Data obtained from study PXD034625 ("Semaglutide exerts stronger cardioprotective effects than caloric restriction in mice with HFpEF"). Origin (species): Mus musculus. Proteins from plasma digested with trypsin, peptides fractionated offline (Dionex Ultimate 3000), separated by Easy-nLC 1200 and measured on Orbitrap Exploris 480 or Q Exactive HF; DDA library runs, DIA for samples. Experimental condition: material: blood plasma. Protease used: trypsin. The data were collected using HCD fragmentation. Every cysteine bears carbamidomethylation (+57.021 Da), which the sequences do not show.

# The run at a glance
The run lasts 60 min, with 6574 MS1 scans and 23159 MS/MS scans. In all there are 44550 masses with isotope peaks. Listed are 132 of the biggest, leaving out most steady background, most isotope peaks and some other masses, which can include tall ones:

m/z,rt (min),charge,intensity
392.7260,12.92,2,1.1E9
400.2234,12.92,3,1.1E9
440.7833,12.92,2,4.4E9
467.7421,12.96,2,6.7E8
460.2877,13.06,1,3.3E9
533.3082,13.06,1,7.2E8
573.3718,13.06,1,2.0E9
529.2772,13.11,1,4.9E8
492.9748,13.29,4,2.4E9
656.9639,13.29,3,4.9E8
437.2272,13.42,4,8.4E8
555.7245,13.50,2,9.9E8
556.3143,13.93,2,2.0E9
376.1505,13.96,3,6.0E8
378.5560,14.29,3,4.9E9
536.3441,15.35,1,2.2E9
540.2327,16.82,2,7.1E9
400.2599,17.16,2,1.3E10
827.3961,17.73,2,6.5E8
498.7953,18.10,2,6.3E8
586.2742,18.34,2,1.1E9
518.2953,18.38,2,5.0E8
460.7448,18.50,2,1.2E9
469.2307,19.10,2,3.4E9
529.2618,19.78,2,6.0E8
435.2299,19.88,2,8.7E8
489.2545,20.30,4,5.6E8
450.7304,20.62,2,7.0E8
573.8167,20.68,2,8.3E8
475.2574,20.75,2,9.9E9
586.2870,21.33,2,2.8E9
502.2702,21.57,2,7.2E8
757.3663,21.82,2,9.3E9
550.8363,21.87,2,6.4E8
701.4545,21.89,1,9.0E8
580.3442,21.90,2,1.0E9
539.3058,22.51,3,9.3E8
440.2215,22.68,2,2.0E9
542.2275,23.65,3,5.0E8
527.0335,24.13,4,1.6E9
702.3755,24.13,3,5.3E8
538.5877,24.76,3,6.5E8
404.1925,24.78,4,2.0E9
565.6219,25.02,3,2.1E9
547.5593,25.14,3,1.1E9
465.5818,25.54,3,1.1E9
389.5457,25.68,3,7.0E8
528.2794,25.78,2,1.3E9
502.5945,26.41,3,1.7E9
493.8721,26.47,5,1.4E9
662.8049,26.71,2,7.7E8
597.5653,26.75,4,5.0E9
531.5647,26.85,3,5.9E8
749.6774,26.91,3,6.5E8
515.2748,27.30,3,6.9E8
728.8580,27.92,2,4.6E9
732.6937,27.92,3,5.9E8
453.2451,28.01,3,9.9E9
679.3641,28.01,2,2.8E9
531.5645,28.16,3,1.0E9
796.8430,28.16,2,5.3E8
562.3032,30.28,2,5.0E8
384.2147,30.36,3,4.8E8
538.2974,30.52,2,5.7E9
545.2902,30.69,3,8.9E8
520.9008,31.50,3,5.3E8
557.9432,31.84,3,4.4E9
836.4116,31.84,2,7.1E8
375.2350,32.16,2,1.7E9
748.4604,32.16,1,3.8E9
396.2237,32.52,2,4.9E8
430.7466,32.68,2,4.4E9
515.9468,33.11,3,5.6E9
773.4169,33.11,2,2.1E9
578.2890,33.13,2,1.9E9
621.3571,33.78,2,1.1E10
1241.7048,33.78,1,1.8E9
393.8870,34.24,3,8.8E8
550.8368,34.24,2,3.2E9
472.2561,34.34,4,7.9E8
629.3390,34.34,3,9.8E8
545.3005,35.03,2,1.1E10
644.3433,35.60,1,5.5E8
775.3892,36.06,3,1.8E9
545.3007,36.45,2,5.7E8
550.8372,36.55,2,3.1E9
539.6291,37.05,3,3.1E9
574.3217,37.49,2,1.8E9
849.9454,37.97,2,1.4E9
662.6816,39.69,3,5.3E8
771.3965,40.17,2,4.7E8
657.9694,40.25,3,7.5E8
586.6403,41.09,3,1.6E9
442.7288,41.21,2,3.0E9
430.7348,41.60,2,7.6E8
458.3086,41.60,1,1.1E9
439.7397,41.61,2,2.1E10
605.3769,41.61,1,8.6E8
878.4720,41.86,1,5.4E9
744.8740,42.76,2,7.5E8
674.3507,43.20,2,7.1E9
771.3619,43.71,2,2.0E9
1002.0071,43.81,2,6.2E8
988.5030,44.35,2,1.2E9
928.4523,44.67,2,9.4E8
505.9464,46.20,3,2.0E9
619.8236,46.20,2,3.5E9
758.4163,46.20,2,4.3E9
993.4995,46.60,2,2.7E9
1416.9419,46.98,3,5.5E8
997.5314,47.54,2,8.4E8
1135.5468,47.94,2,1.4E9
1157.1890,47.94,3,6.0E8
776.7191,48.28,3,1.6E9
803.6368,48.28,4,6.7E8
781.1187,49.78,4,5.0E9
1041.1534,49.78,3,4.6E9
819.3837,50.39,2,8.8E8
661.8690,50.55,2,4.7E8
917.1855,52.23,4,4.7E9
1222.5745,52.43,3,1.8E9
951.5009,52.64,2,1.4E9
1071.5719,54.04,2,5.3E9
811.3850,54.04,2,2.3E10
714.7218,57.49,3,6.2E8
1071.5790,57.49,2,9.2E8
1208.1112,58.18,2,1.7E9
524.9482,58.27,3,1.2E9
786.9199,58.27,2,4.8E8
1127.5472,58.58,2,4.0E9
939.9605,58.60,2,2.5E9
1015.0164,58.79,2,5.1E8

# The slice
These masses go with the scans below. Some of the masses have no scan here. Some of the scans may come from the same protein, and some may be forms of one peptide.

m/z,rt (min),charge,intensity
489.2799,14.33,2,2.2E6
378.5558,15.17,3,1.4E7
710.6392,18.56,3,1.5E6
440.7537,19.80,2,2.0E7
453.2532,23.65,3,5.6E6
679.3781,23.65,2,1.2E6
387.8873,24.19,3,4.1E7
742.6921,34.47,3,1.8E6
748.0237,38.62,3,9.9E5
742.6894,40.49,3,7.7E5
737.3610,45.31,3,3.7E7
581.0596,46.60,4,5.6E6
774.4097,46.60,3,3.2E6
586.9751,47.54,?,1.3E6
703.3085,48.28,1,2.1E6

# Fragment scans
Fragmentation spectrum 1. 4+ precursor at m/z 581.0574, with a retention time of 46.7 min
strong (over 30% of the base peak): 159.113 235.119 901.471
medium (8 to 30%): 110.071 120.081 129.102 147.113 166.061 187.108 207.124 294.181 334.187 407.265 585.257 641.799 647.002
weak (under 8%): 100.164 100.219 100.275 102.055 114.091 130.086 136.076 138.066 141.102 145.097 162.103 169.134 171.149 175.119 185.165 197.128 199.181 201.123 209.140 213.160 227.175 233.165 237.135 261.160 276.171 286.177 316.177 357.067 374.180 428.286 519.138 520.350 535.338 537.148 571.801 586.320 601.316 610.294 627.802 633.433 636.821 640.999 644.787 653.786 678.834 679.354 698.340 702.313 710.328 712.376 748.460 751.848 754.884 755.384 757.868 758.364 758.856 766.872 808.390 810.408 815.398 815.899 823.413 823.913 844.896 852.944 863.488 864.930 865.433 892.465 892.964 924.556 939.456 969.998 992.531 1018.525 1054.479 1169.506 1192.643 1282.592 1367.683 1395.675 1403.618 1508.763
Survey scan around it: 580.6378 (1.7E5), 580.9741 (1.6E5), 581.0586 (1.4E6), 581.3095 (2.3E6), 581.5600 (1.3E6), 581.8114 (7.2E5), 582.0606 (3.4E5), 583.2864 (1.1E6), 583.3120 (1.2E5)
Candidate peptides:
* SVVPHPGSRPDSLEDDLILFK 99%
Interpreted peaks:
- 102.055: imm(E)
- 110.071: imm(H)
- 120.081: imm(F)
- 129.102: y1-H2O
- 130.086: y1-NH3
- 147.113: y1
- 159.113: a2
- 169.134: int VP-CO
- 187.108: b2
- 197.128: int VP
- 199.181: int LI-CO
- 201.123: int SL
- 207.124: int PH-CO
- 227.175: int LI
- 233.165: int LF-CO
- 235.119: int PH
- 261.160: int LF
- 276.171: y2-H2O
- 286.177: b3
- 294.181: y2
- 334.187: int VPH
- 407.265: y3
- 520.350: y4
- 601.316: y16^3
- 610.294: int PGSRPD
- 633.433: y5
- 647.002: y17^3
- 679.354: y18^3
- 712.376: y19^3
- 748.460: y6
- 844.896: b16^2
- 852.944: y15^2
- 863.488: y7
- 892.465: y16-H2O^2
- 892.964: y16-NH3^2
- 901.471: y16^2
- 969.998: y17^2
- 992.531: y8
- 1018.525: y18^2
- 1192.643: y10

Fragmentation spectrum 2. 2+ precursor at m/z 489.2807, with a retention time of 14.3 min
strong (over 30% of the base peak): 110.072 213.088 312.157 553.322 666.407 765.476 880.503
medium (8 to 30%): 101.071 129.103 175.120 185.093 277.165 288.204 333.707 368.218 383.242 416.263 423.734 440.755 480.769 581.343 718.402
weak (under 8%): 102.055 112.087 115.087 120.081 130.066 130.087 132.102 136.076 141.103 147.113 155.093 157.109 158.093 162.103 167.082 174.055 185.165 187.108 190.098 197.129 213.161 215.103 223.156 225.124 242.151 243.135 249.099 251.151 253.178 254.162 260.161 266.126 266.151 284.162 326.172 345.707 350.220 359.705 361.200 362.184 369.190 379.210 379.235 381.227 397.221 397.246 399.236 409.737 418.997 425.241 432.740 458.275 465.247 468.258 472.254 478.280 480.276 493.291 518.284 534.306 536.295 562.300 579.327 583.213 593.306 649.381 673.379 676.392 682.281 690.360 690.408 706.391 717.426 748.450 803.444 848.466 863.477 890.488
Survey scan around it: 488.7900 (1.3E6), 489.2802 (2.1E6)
Candidate peptides:
* PDVLHQLR 99%
Interpreted peaks:
- 101.071: imm(Q)
- 110.072: imm(H)
- 112.087: imm(R-NH3)
- 157.109: y1-H2O
- 158.093: y1-NH3
- 175.120: y1
- 185.093: a2
- 185.165: int VL-CO
- 187.108: int DV-CO
- 213.088: b2
- 213.161: int VL
- 215.103: int DV
- 223.156: int LH-CO
- 242.151: int QL
- 251.151: int LH
- 266.126: int HQ
- 277.165: y4^2
- 284.162: a3
- 288.204: y2
- 312.157: b3
- 333.707: y5^2
- 350.220: int VLH
- 379.210: int LHQ
- 383.242: y6^2
- 397.246: a4
- 399.236: y3-NH3
- 416.263: y3
- 425.241: b4
- 440.755: y7^2
- 465.247: int DVLH
- 478.280: int VLHQ
- 480.276: p-H2O^2
- 480.769: p-NH3^2
- 534.306: a5
- 536.295: y4-NH3
- 553.322: y4
- 562.300: b5
- 649.381: y5-NH3
- 666.407: y5
- 690.360: b6
- 748.450: y6-NH3
- 765.476: y6
- 803.444: b7
- 863.477: y7-NH3
- 880.503: y7

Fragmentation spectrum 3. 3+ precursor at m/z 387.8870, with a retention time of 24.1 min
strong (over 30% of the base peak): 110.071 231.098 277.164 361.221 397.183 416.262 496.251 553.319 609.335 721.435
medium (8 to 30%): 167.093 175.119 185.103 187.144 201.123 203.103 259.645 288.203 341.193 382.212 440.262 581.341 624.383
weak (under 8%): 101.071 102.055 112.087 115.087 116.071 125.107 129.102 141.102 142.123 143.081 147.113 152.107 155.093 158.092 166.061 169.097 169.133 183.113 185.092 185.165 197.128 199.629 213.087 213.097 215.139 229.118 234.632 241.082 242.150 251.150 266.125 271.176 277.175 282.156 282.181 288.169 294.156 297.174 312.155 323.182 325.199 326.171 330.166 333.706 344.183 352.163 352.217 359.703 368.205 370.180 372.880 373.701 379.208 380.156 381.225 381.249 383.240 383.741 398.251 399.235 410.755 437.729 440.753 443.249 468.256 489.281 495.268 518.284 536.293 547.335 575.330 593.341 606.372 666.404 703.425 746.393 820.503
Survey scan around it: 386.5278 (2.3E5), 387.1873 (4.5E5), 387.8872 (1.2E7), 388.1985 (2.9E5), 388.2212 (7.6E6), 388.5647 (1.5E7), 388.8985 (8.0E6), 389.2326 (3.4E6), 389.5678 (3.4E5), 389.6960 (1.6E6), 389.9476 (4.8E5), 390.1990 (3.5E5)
Compared with scan 2, the neutral mass is about 184.09 Da heavier. Recurring here: that scan's y2, y3, y4, y4^2, y5, y5^2, y6^2 and y7^2. Moved by the same mass: scan 2's b2 to 397.183 (b3 here), b3 to 496.251 (b4 here), b4 to 609.335 (b5 here), b5 to 746.393 (b6 here).
Candidate peptides:
* [+27.9949]-RPDVLHQLR 80%
Interpreted peaks:
- 101.071: imm(Q)
- 110.071: imm(H)
- 112.087: imm(R-NH3)
- 158.092: y1-NH3
- 175.119: y1
- 185.092: int PD-CO
- 185.103: b1
- 213.087: int PD
- 242.150: int QL
- 251.150: int LH
- 266.125: int HQ
- 271.176: y2-NH3
- 277.164: y4^2
- 282.156: b2
- 288.203: y2
- 312.155: int PDV
- 333.706: y5^2
- 373.701: b6^2
- 379.208: int LHQ
- 380.156: b3-NH3
- 382.212: p-NH3^3
- 383.240: y6^2
- 397.183: b3
- 398.251: y3-H2O
- 399.235: y3-NH3
- 416.262: y3
- 437.729: b7^2
- 440.753: y7^2
- 468.256: a4
- 489.281: y8^2
- 496.251: b4
- 536.293: y4-NH3
- 553.319: y4
- 581.341: a5
- 609.335: b5
- 666.404: y5
- 746.393: b6

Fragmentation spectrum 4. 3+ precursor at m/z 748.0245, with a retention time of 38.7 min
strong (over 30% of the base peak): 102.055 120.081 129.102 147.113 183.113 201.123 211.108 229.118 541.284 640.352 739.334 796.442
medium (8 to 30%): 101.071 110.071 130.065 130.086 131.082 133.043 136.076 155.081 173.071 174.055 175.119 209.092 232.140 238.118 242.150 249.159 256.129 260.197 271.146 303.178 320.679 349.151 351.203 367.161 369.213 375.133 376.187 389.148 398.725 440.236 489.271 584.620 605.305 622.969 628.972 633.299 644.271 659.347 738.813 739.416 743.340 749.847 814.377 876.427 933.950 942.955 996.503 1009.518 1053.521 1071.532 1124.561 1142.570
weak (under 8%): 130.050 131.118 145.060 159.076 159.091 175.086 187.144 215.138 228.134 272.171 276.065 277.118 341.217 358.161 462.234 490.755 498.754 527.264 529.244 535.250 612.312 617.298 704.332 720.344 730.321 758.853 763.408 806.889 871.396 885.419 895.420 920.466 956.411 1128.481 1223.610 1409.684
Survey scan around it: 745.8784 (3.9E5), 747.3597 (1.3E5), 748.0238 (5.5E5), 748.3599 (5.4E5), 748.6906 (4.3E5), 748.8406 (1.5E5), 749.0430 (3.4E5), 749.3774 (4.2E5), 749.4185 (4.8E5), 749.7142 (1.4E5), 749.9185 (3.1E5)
Candidate peptides:
* EVEPGTLCDVAGW[+31.9898]GVVTHAGR 90%
Interpreted peaks:
- 102.055: a1
- 110.071: imm(H)
- 131.082: int GT-CO
- 133.043: imm(C(cam))
- 155.081: int PG
- 159.076: int GT
- 159.091: imm(W)
- 175.119: y1
- 187.144: int TL-CO
- 201.123: a2
- 211.108: b2-H2O
- 215.138: int TL
- 228.134: int VAG
- 229.118: b2
- 232.140: y2
- 238.118: int PGT-H2O
- 256.129: int PGT
- 271.146: y5^2
- 276.065: int CD
- 303.178: y3
- 320.679: y6^2
- 358.161: b3
- 369.213: int PGTL
- 375.133: int CDV
- 389.148: int LCD
- 398.725: y8^2
- 440.236: y4
- 498.754: y9-H2O^2
- 527.264: y10-H2O^2
- 529.244: int PGTLC
- 541.284: y5
- 612.312: y12-H2O^2
- 628.972: y18^3
- 640.352: y6
- 644.271: int PGTLCD
- 739.416: y7
- 749.847: y14-H2O^2
- 758.853: y14^2
- 796.442: y8
- 885.419: y17-H2O^2
- 933.950: y18-H2O^2
- 942.955: y18^2
- 996.503: y9-H2O
- 1053.521: y10-H2O
- 1071.532: y10
- 1124.561: y11-H2O
- 1142.570: y11

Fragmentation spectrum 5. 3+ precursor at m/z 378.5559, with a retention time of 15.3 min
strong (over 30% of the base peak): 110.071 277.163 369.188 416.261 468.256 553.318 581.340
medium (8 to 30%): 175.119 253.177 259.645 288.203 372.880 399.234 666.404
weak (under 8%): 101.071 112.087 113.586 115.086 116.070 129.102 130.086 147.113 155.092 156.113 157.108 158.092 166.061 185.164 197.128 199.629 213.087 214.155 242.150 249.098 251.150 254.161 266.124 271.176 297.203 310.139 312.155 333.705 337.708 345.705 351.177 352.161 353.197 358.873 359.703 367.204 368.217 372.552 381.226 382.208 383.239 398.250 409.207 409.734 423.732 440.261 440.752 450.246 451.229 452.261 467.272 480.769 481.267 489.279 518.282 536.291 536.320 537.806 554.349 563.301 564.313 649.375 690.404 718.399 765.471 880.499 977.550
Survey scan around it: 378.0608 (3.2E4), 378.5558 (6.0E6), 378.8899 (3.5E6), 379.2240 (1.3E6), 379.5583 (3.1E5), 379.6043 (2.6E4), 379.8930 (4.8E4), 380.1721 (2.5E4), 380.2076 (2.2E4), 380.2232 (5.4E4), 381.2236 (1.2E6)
Relative to scan 2, the neutral mass is about 156.10 Da heavier. Shared peaks include that scan's y4, y4^2, y5, y5^2, y6, y6^2, y7 and y7^2. Moved by the same mass: that scan's b2 to 369.188 (b3 here), b3 to 468.256 (b4 here), b4 to 581.340 (b5 here), b5 to 718.399 (b6 here).
Candidate peptides:
* RPDVLHQLR 99%
Interpreted peaks:
- 101.071: imm(Q)
- 110.071: imm(H)
- 112.087: imm(R-NH3)
- 157.108: y1-H2O
- 158.092: y1-NH3
- 175.119: y1
- 213.087: int PD
- 214.155: int QL-CO
- 242.150: int QL
- 251.150: int LH
- 254.161: b2
- 266.124: int HQ
- 271.176: y2-NH3
- 277.163: y4^2
- 288.203: y2
- 312.155: int PDV
- 333.705: y5^2
- 351.177: b3-H2O
- 352.161: b3-NH3
- 359.703: b6^2
- 369.188: b3
- 372.552: p-H2O^3
- 372.880: p-NH3^3
- 383.239: y6^2
- 398.250: y3-H2O
- 399.234: y3-NH3
- 416.261: y3
- 423.732: b7^2
- 440.261: a4
- 440.752: y7^2
- 450.246: b4-H2O
- 451.229: b4-NH3
- 468.256: b4
- 480.769: y8-NH3^2
- 481.267: y8-NH3^2 iso1
- 489.279: y8^2
- 536.291: y4-NH3
- 553.318: y4
- 564.313: b5-NH3
- 581.340: b5
- 649.375: y5-NH3
- 666.404: y5
- 690.404: a6
- 718.399: b6
- 765.471: y6
- 880.499: y7
- 977.550: y8

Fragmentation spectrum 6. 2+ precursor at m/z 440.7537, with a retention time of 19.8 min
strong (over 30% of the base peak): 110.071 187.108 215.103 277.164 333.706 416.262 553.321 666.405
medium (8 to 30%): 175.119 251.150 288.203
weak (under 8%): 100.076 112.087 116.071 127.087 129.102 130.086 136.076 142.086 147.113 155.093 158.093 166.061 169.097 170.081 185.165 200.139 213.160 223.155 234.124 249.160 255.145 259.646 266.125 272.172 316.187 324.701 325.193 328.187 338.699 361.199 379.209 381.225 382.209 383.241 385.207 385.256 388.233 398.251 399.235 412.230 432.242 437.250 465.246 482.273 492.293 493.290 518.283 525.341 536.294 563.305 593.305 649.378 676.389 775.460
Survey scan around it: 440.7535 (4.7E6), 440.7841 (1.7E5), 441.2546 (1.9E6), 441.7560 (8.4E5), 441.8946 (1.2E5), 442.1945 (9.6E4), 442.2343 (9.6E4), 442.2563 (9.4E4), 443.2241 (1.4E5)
Relative to scan 2, this peptide measures about 97.05 Da lighter. The peaks in common include scan 2's y1, y2, y3, y4, y4^2, y5, y5^2 and y6^2. Moved by the same mass: scan 2's b3 to 215.103 (b2 here), b4 to 328.187 (b3 here), b5 to 465.246 (b4 here), b6 to 593.305 (b5 here).
Candidate peptides:
* DVLHQLR 99%
Interpreted peaks:
- 110.071: imm(H)
- 112.087: imm(R-NH3)
- 158.093: y1-NH3
- 175.119: y1
- 185.165: int VL-CO
- 187.108: a2
- 213.160: int VL
- 215.103: b2
- 223.155: int LH-CO
- 251.150: int LH
- 266.125: int HQ
- 277.164: y4^2
- 288.203: y2
- 325.193: y5-NH3^2
- 328.187: b3
- 333.706: y5^2
- 379.209: int LHQ
- 383.241: y6^2
- 398.251: y3-H2O
- 399.235: y3-NH3
- 416.262: y3
- 432.242: p-NH3^2
- 437.250: a4
- 465.246: b4
- 492.293: int LHQL
- 536.294: y4-NH3
- 553.321: y4
- 593.305: b5
- 649.378: y5-NH3
- 666.405: y5

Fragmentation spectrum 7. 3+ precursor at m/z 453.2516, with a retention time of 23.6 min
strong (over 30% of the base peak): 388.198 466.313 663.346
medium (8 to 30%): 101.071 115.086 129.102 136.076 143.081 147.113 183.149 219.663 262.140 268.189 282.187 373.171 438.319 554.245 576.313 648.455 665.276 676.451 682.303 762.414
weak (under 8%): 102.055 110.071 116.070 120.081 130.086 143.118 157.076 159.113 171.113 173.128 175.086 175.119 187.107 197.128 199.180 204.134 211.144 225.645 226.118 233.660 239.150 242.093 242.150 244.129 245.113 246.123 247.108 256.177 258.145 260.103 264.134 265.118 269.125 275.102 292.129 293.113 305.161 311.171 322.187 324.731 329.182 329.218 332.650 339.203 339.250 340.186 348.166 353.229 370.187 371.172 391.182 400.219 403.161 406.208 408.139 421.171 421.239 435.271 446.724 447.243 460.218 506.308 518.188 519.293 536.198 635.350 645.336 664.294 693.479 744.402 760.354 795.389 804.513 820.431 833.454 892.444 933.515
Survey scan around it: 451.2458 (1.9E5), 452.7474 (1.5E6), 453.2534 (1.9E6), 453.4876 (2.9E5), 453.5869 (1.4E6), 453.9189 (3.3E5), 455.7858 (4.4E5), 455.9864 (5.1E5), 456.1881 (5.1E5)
Candidate peptides:
* VRPLPLQYEDK 90%
Interpreted peaks:
- 101.071: imm(Q)
- 102.055: imm(E)
- 120.081: b2-NH3^2
- 129.102: y1-H2O
- 130.086: y1-NH3
- 136.076: imm(Y)
- 147.113: y1
- 183.149: int PL-CO
- 211.144: int PL
- 233.660: b4^2
- 239.150: b2-NH3
- 242.150: int LQ
- 244.129: y2-H2O
- 245.113: y2-NH3
- 256.177: b2
- 262.140: y2
- 264.134: int QY-CO
- 265.118: int YE-CO
- 275.102: int YE-H2O
- 282.187: b5^2
- 292.129: int QY
- 293.113: int YE
- 332.650: y5-H2O^2
- 339.203: int PLQ
- 353.229: b3
- 373.171: y3-H2O
- 391.182: y3
- 403.161: int QYE-H2O
- 408.139: int YED
- 421.171: int QYE
- 438.319: a4
- 446.724: y7^2
- 466.313: b4
- 536.198: int QYED
- 554.245: y4
- 648.455: a6
- 664.294: y5-H2O
- 665.276: y5-NH3
- 676.451: b6
- 682.303: y5
- 795.389: y6
- 804.513: b7
- 892.444: y7

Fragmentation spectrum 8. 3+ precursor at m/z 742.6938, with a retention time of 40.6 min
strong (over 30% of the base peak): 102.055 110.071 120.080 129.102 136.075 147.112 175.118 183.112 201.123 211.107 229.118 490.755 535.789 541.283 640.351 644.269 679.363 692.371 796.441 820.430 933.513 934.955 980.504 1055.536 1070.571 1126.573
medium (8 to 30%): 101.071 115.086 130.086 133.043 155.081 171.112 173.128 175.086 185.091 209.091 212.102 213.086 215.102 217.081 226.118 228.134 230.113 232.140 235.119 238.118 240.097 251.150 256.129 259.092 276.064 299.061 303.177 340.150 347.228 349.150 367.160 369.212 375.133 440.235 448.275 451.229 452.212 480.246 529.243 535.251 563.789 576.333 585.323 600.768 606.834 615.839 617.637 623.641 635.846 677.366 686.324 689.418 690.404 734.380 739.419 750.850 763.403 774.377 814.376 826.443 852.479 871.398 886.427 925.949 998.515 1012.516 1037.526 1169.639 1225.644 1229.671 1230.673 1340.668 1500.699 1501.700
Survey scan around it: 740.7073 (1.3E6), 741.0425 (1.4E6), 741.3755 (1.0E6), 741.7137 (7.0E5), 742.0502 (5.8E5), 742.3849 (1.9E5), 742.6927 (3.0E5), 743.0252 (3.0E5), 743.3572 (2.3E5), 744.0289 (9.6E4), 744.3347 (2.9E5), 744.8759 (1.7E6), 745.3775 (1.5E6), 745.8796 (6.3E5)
Compared with scan 4, this peptide measures about 15.99 Da lighter. Shared peaks include that scan's y1, y2, y3, y4, y5, y6, y7 and y8. Shifted by that mass, divided by the ion's charge: that scan's y10 to 1055.536, y11 to 1126.573, y14^2 to 750.850, y18^2 to 934.955, y18^3 to 623.641.
Candidate peptides:
* EVEPGTLCDVAGW[+15.9949]GVVTHAGR 90%
Interpreted peaks:
- 102.055: a1
- 110.071: imm(H)
- 133.043: imm(C(cam))
- 175.118: y1
- 201.123: a2
- 211.107: b2-H2O
- 228.134: int VAG
- 229.118: b2
- 232.140: y2
- 238.118: int PGT-H2O
- 256.129: int PGT
- 303.177: y3
- 340.150: b3-H2O
- 369.212: int PGTL
- 375.133: int CDV
- 440.235: y4
- 490.755: y9-H2O^2
- 529.243: int PGTLC
- 541.283: y5
- 563.789: y11^2
- 623.641: y18^3
- 640.351: y6
- 644.269: int PGTLCD
- 739.419: y7
- 750.850: y14^2
- 796.441: y8
- 886.427: y17^2
- 925.949: y18-H2O^2
- 934.955: y18^2
- 980.504: y9-H2O
- 998.515: y9
- 1037.526: y10-H2O
- 1055.536: y10
- 1126.573: y11
- 1225.644: y12
- 1340.668: y13
- 1500.699: y14
- 1501.700: y14 iso1

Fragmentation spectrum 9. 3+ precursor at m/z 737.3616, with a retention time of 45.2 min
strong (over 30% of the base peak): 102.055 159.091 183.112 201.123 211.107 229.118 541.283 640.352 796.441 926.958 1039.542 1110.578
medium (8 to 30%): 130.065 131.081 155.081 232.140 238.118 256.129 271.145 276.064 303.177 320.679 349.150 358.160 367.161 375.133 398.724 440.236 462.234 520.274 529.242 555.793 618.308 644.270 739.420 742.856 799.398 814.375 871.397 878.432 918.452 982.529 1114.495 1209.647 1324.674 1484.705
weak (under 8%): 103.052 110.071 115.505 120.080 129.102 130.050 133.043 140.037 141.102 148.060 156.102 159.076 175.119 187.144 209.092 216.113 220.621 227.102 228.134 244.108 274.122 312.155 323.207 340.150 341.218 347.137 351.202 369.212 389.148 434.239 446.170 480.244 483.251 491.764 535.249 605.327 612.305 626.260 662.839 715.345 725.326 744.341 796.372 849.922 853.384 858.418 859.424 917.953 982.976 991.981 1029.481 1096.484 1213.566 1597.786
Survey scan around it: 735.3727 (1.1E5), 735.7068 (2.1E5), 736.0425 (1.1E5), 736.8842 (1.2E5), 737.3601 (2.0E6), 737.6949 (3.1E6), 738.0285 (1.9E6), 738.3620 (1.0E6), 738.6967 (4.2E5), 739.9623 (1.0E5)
Against scan 8, the neutral mass is about 16.00 Da lighter. The peaks in common include that scan's y1, y2, y3, y4, y5, y6, y7 and y8. Shifted by that mass, divided by the ion's charge: that scan's y9 to 982.529, y10 to 1039.542, y11 to 1110.578, y11^2 to 555.793, y12 to 1209.647.
Candidate peptides:
* EVEPGTLCDVAGWGVVTHAGR 99%
Interpreted peaks:
- 102.055: a1
- 110.071: imm(H)
- 131.081: int GT-CO
- 133.043: imm(C(cam))
- 155.081: int PG
- 159.076: int GT
- 159.091: imm(W)
- 175.119: y1
- 201.123: a2
- 209.092: int EP-H2O
- 211.107: b2-H2O
- 216.113: int GW-CO
- 220.621: y4^2
- 227.102: int EP
- 228.134: int VAG
- 229.118: b2
- 232.140: y2
- 238.118: int PGT-H2O
- 244.108: int GW
- 256.129: int PGT
- 271.145: y5^2
- 274.122: int LC
- 276.064: int CD
- 303.177: y3
- 320.679: y6^2
- 340.150: b3-H2O
- 358.160: b3
- 369.212: int PGTL
- 375.133: int CDV
- 389.148: int LCD
- 398.724: y8^2
- 440.236: y4
- 446.170: int CDVA
- 483.251: y9-NH3^2
- 491.764: y9^2
- 520.274: y10^2
- 529.242: int PGTLC
- 541.283: y5
- 555.793: y11^2
- 605.327: y12^2
- 618.308: y18^3
- 640.352: y6
- 644.270: int PGTLCD
- 662.839: y13^2
- 739.420: y7
- 742.856: y14^2
- 796.441: y8
- 799.398: y15^2
- 849.922: y16^2
- 878.432: y17^2
- 917.953: y18-H2O^2
- 918.452: y18-NH3^2
- 926.958: y18^2
- 982.529: y9
- 1039.542: y10
- 1110.578: y11
- 1209.647: y12
- 1324.674: y13
- 1484.705: y14
- 1597.786: y15

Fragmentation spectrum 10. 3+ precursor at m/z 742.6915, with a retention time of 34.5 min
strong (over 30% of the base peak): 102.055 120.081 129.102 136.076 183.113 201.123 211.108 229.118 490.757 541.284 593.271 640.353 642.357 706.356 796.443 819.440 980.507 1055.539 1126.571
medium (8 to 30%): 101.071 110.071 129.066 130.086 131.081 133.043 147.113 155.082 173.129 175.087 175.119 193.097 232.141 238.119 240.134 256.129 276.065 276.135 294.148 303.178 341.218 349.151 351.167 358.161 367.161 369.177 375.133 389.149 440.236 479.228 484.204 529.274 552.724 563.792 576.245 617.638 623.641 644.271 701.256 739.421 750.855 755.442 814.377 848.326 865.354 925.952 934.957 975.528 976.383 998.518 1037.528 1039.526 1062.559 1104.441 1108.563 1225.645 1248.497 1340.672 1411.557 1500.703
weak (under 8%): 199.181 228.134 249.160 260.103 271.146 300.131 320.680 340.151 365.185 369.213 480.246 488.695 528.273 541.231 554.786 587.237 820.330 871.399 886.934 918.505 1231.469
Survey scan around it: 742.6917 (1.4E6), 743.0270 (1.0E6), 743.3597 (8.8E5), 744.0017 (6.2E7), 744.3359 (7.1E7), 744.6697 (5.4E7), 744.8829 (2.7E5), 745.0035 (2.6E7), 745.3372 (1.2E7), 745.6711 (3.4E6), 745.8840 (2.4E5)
Same precursor as scan 8, but 6 min earlier. Shared peaks include that scan's y11, y11^2, y12, y13, y14, y14^2, y18^2 and y18^3.
Candidate peptides:
* EVEPGTLCDVAGW[+15.9949]GVVTHAGR 90%
Interpreted peaks:
- 101.071: int AG-CO
- 102.055: a1
- 110.071: imm(H)
- 129.066: int AG
- 133.043: imm(C(cam))
- 155.082: int PG
- 175.119: y1
- 201.123: a2
- 211.108: b2-H2O
- 228.134: int VAG
- 229.118: b2
- 232.141: y2
- 238.119: int PGT-H2O
- 256.129: int PGT
- 260.103: int GW[+15.9949]
- 271.146: y5^2
- 276.065: int CD
- 303.178: y3
- 320.680: y6^2
- 340.151: b3-H2O
- 358.161: b3
- 369.213: int PGTL
- 375.133: int CDV
- 389.149: int LCD
- 440.236: y4
- 490.757: y9-H2O^2
- 528.273: y10^2
- 541.284: y5
- 554.786: y11-H2O^2
- 563.792: y11^2
- 623.641: y18^3
- 640.353: y6
- 644.271: int PGTLCD
- 739.421: y7
- 750.855: y14^2
- 796.443: y8
- 925.952: y18-H2O^2
- 934.957: y18^2
- 980.507: y9-H2O
- 998.518: y9
- 1037.528: y10-H2O
- 1055.539: y10
- 1108.563: y11-H2O
- 1126.571: y11
- 1225.645: y12
- 1340.672: y13
- 1500.703: y14

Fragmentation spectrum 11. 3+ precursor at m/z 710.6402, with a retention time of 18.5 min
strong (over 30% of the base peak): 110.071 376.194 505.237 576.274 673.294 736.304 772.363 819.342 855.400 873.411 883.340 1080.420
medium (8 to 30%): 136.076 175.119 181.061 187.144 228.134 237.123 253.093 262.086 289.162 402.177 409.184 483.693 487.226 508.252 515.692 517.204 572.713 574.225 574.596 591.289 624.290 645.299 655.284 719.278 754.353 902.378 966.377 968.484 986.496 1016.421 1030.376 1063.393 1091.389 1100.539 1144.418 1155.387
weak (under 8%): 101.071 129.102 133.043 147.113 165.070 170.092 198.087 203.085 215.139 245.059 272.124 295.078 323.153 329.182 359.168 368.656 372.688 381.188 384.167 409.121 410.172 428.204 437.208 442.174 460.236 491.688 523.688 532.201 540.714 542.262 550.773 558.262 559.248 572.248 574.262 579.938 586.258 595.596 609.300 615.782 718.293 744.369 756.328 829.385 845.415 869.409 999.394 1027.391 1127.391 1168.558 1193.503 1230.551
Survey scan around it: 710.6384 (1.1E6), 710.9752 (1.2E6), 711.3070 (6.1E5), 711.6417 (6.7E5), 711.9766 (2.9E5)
Candidate peptides:
* TYHDGVVTINM[+15.9949]M[+15.9949]CAESNR 99%
Interpreted peaks:
- 110.071: imm(H)
- 133.043: imm(C(cam))
- 136.076: imm(Y)
- 175.119: y1
- 187.144: int TI-CO
- 215.139: int TI
- 228.134: int IN
- 237.123: a2
- 253.093: int HD
- 262.086: int NM[+15.9949]
- 272.124: int DGV
- 289.162: y2
- 295.078: int M[+15.9949]M[+15.9949]
- 329.182: int TIN
- 359.168: y3-NH3
- 368.656: y6^2
- 376.194: y3
- 384.167: b3-H2O
- 402.177: b3
- 409.121: int NM[+15.9949]M[+15.9949]
- 409.184: int HDGV
- 410.172: y7-CH4SO^2
- 428.204: b8-H2O^2
- 437.208: b8^2
- 442.174: y7^2
- 483.693: y8-CH4SO^2
- 487.226: y4-H2O
- 505.237: y4
- 515.692: y8^2
- 517.204: b4
- 540.714: y9-CH4SO^2
- 542.262: b10-NH3^2
- 550.773: b10^2
- 558.262: y5-H2O
- 559.248: y5-NH3
- 572.713: y9^2
- 574.225: b5
- 576.274: y5
- 615.782: b11-NH3^2
- 624.290: b11^2
- 645.299: a6
- 655.284: b6-H2O
- 673.294: b6
- 718.293: y6-H2O
- 719.278: y6-NH3
- 736.304: y6
- 744.369: a7
- 754.353: b7-H2O
- 772.363: b7
- 819.342: y7-CH4SO
- 845.415: a8
- 855.400: b8-H2O
- 873.411: b8
- 883.340: y7
- 966.377: y8-CH4SO
- 968.484: b9-H2O
- 986.496: b9
- 1030.376: y8
- 1080.420: y9-CH4SO
- 1100.539: b10
- 1127.391: y9-NH3
- 1144.418: y9
- 1193.503: y10-CH4SO
- 1230.551: b11-NH3

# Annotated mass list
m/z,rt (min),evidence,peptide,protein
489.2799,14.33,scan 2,PDVLHQLR,Cfd
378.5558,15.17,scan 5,RPDVLHQLR,Cfd
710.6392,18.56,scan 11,TYHDGVVTINM[+15.9949]M[+15.9949]CAESNR,Cfd
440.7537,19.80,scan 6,DVLHQLR,Cfd
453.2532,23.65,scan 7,VRPLPLQYEDK,Cfd
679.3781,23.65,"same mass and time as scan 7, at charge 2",VRPLPLQYEDK,Cfd
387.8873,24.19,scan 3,[+27.9949]-RPDVLHQLR (uncertain),"Cfd, if the peptide is right"
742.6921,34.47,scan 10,EVEPGTLCDVAGW[+15.9949]GVVTHAGR,Cfd
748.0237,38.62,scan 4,EVEPGTLCDVAGW[+31.9898]GVVTHAGR,Cfd
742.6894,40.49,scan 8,EVEPGTLCDVAGW[+15.9949]GVVTHAGR,Cfd
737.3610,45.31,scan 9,EVEPGTLCDVAGWGVVTHAGR,Cfd
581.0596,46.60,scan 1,SVVPHPGSRPDSLEDDLILFK,Cfd
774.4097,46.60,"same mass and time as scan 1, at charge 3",SVVPHPGSRPDSLEDDLILFK,Cfd
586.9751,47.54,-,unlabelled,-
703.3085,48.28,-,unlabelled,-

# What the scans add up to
- Scans 1, 2, 4, 5, 6, 7, 8, 9, 10 and 11: 7 peptides of Complement factor D (Cfd, P03953). These scans cover residues 100-120, 131-171 and 184-201 of its 259 residues. Scan 3 may belong here too.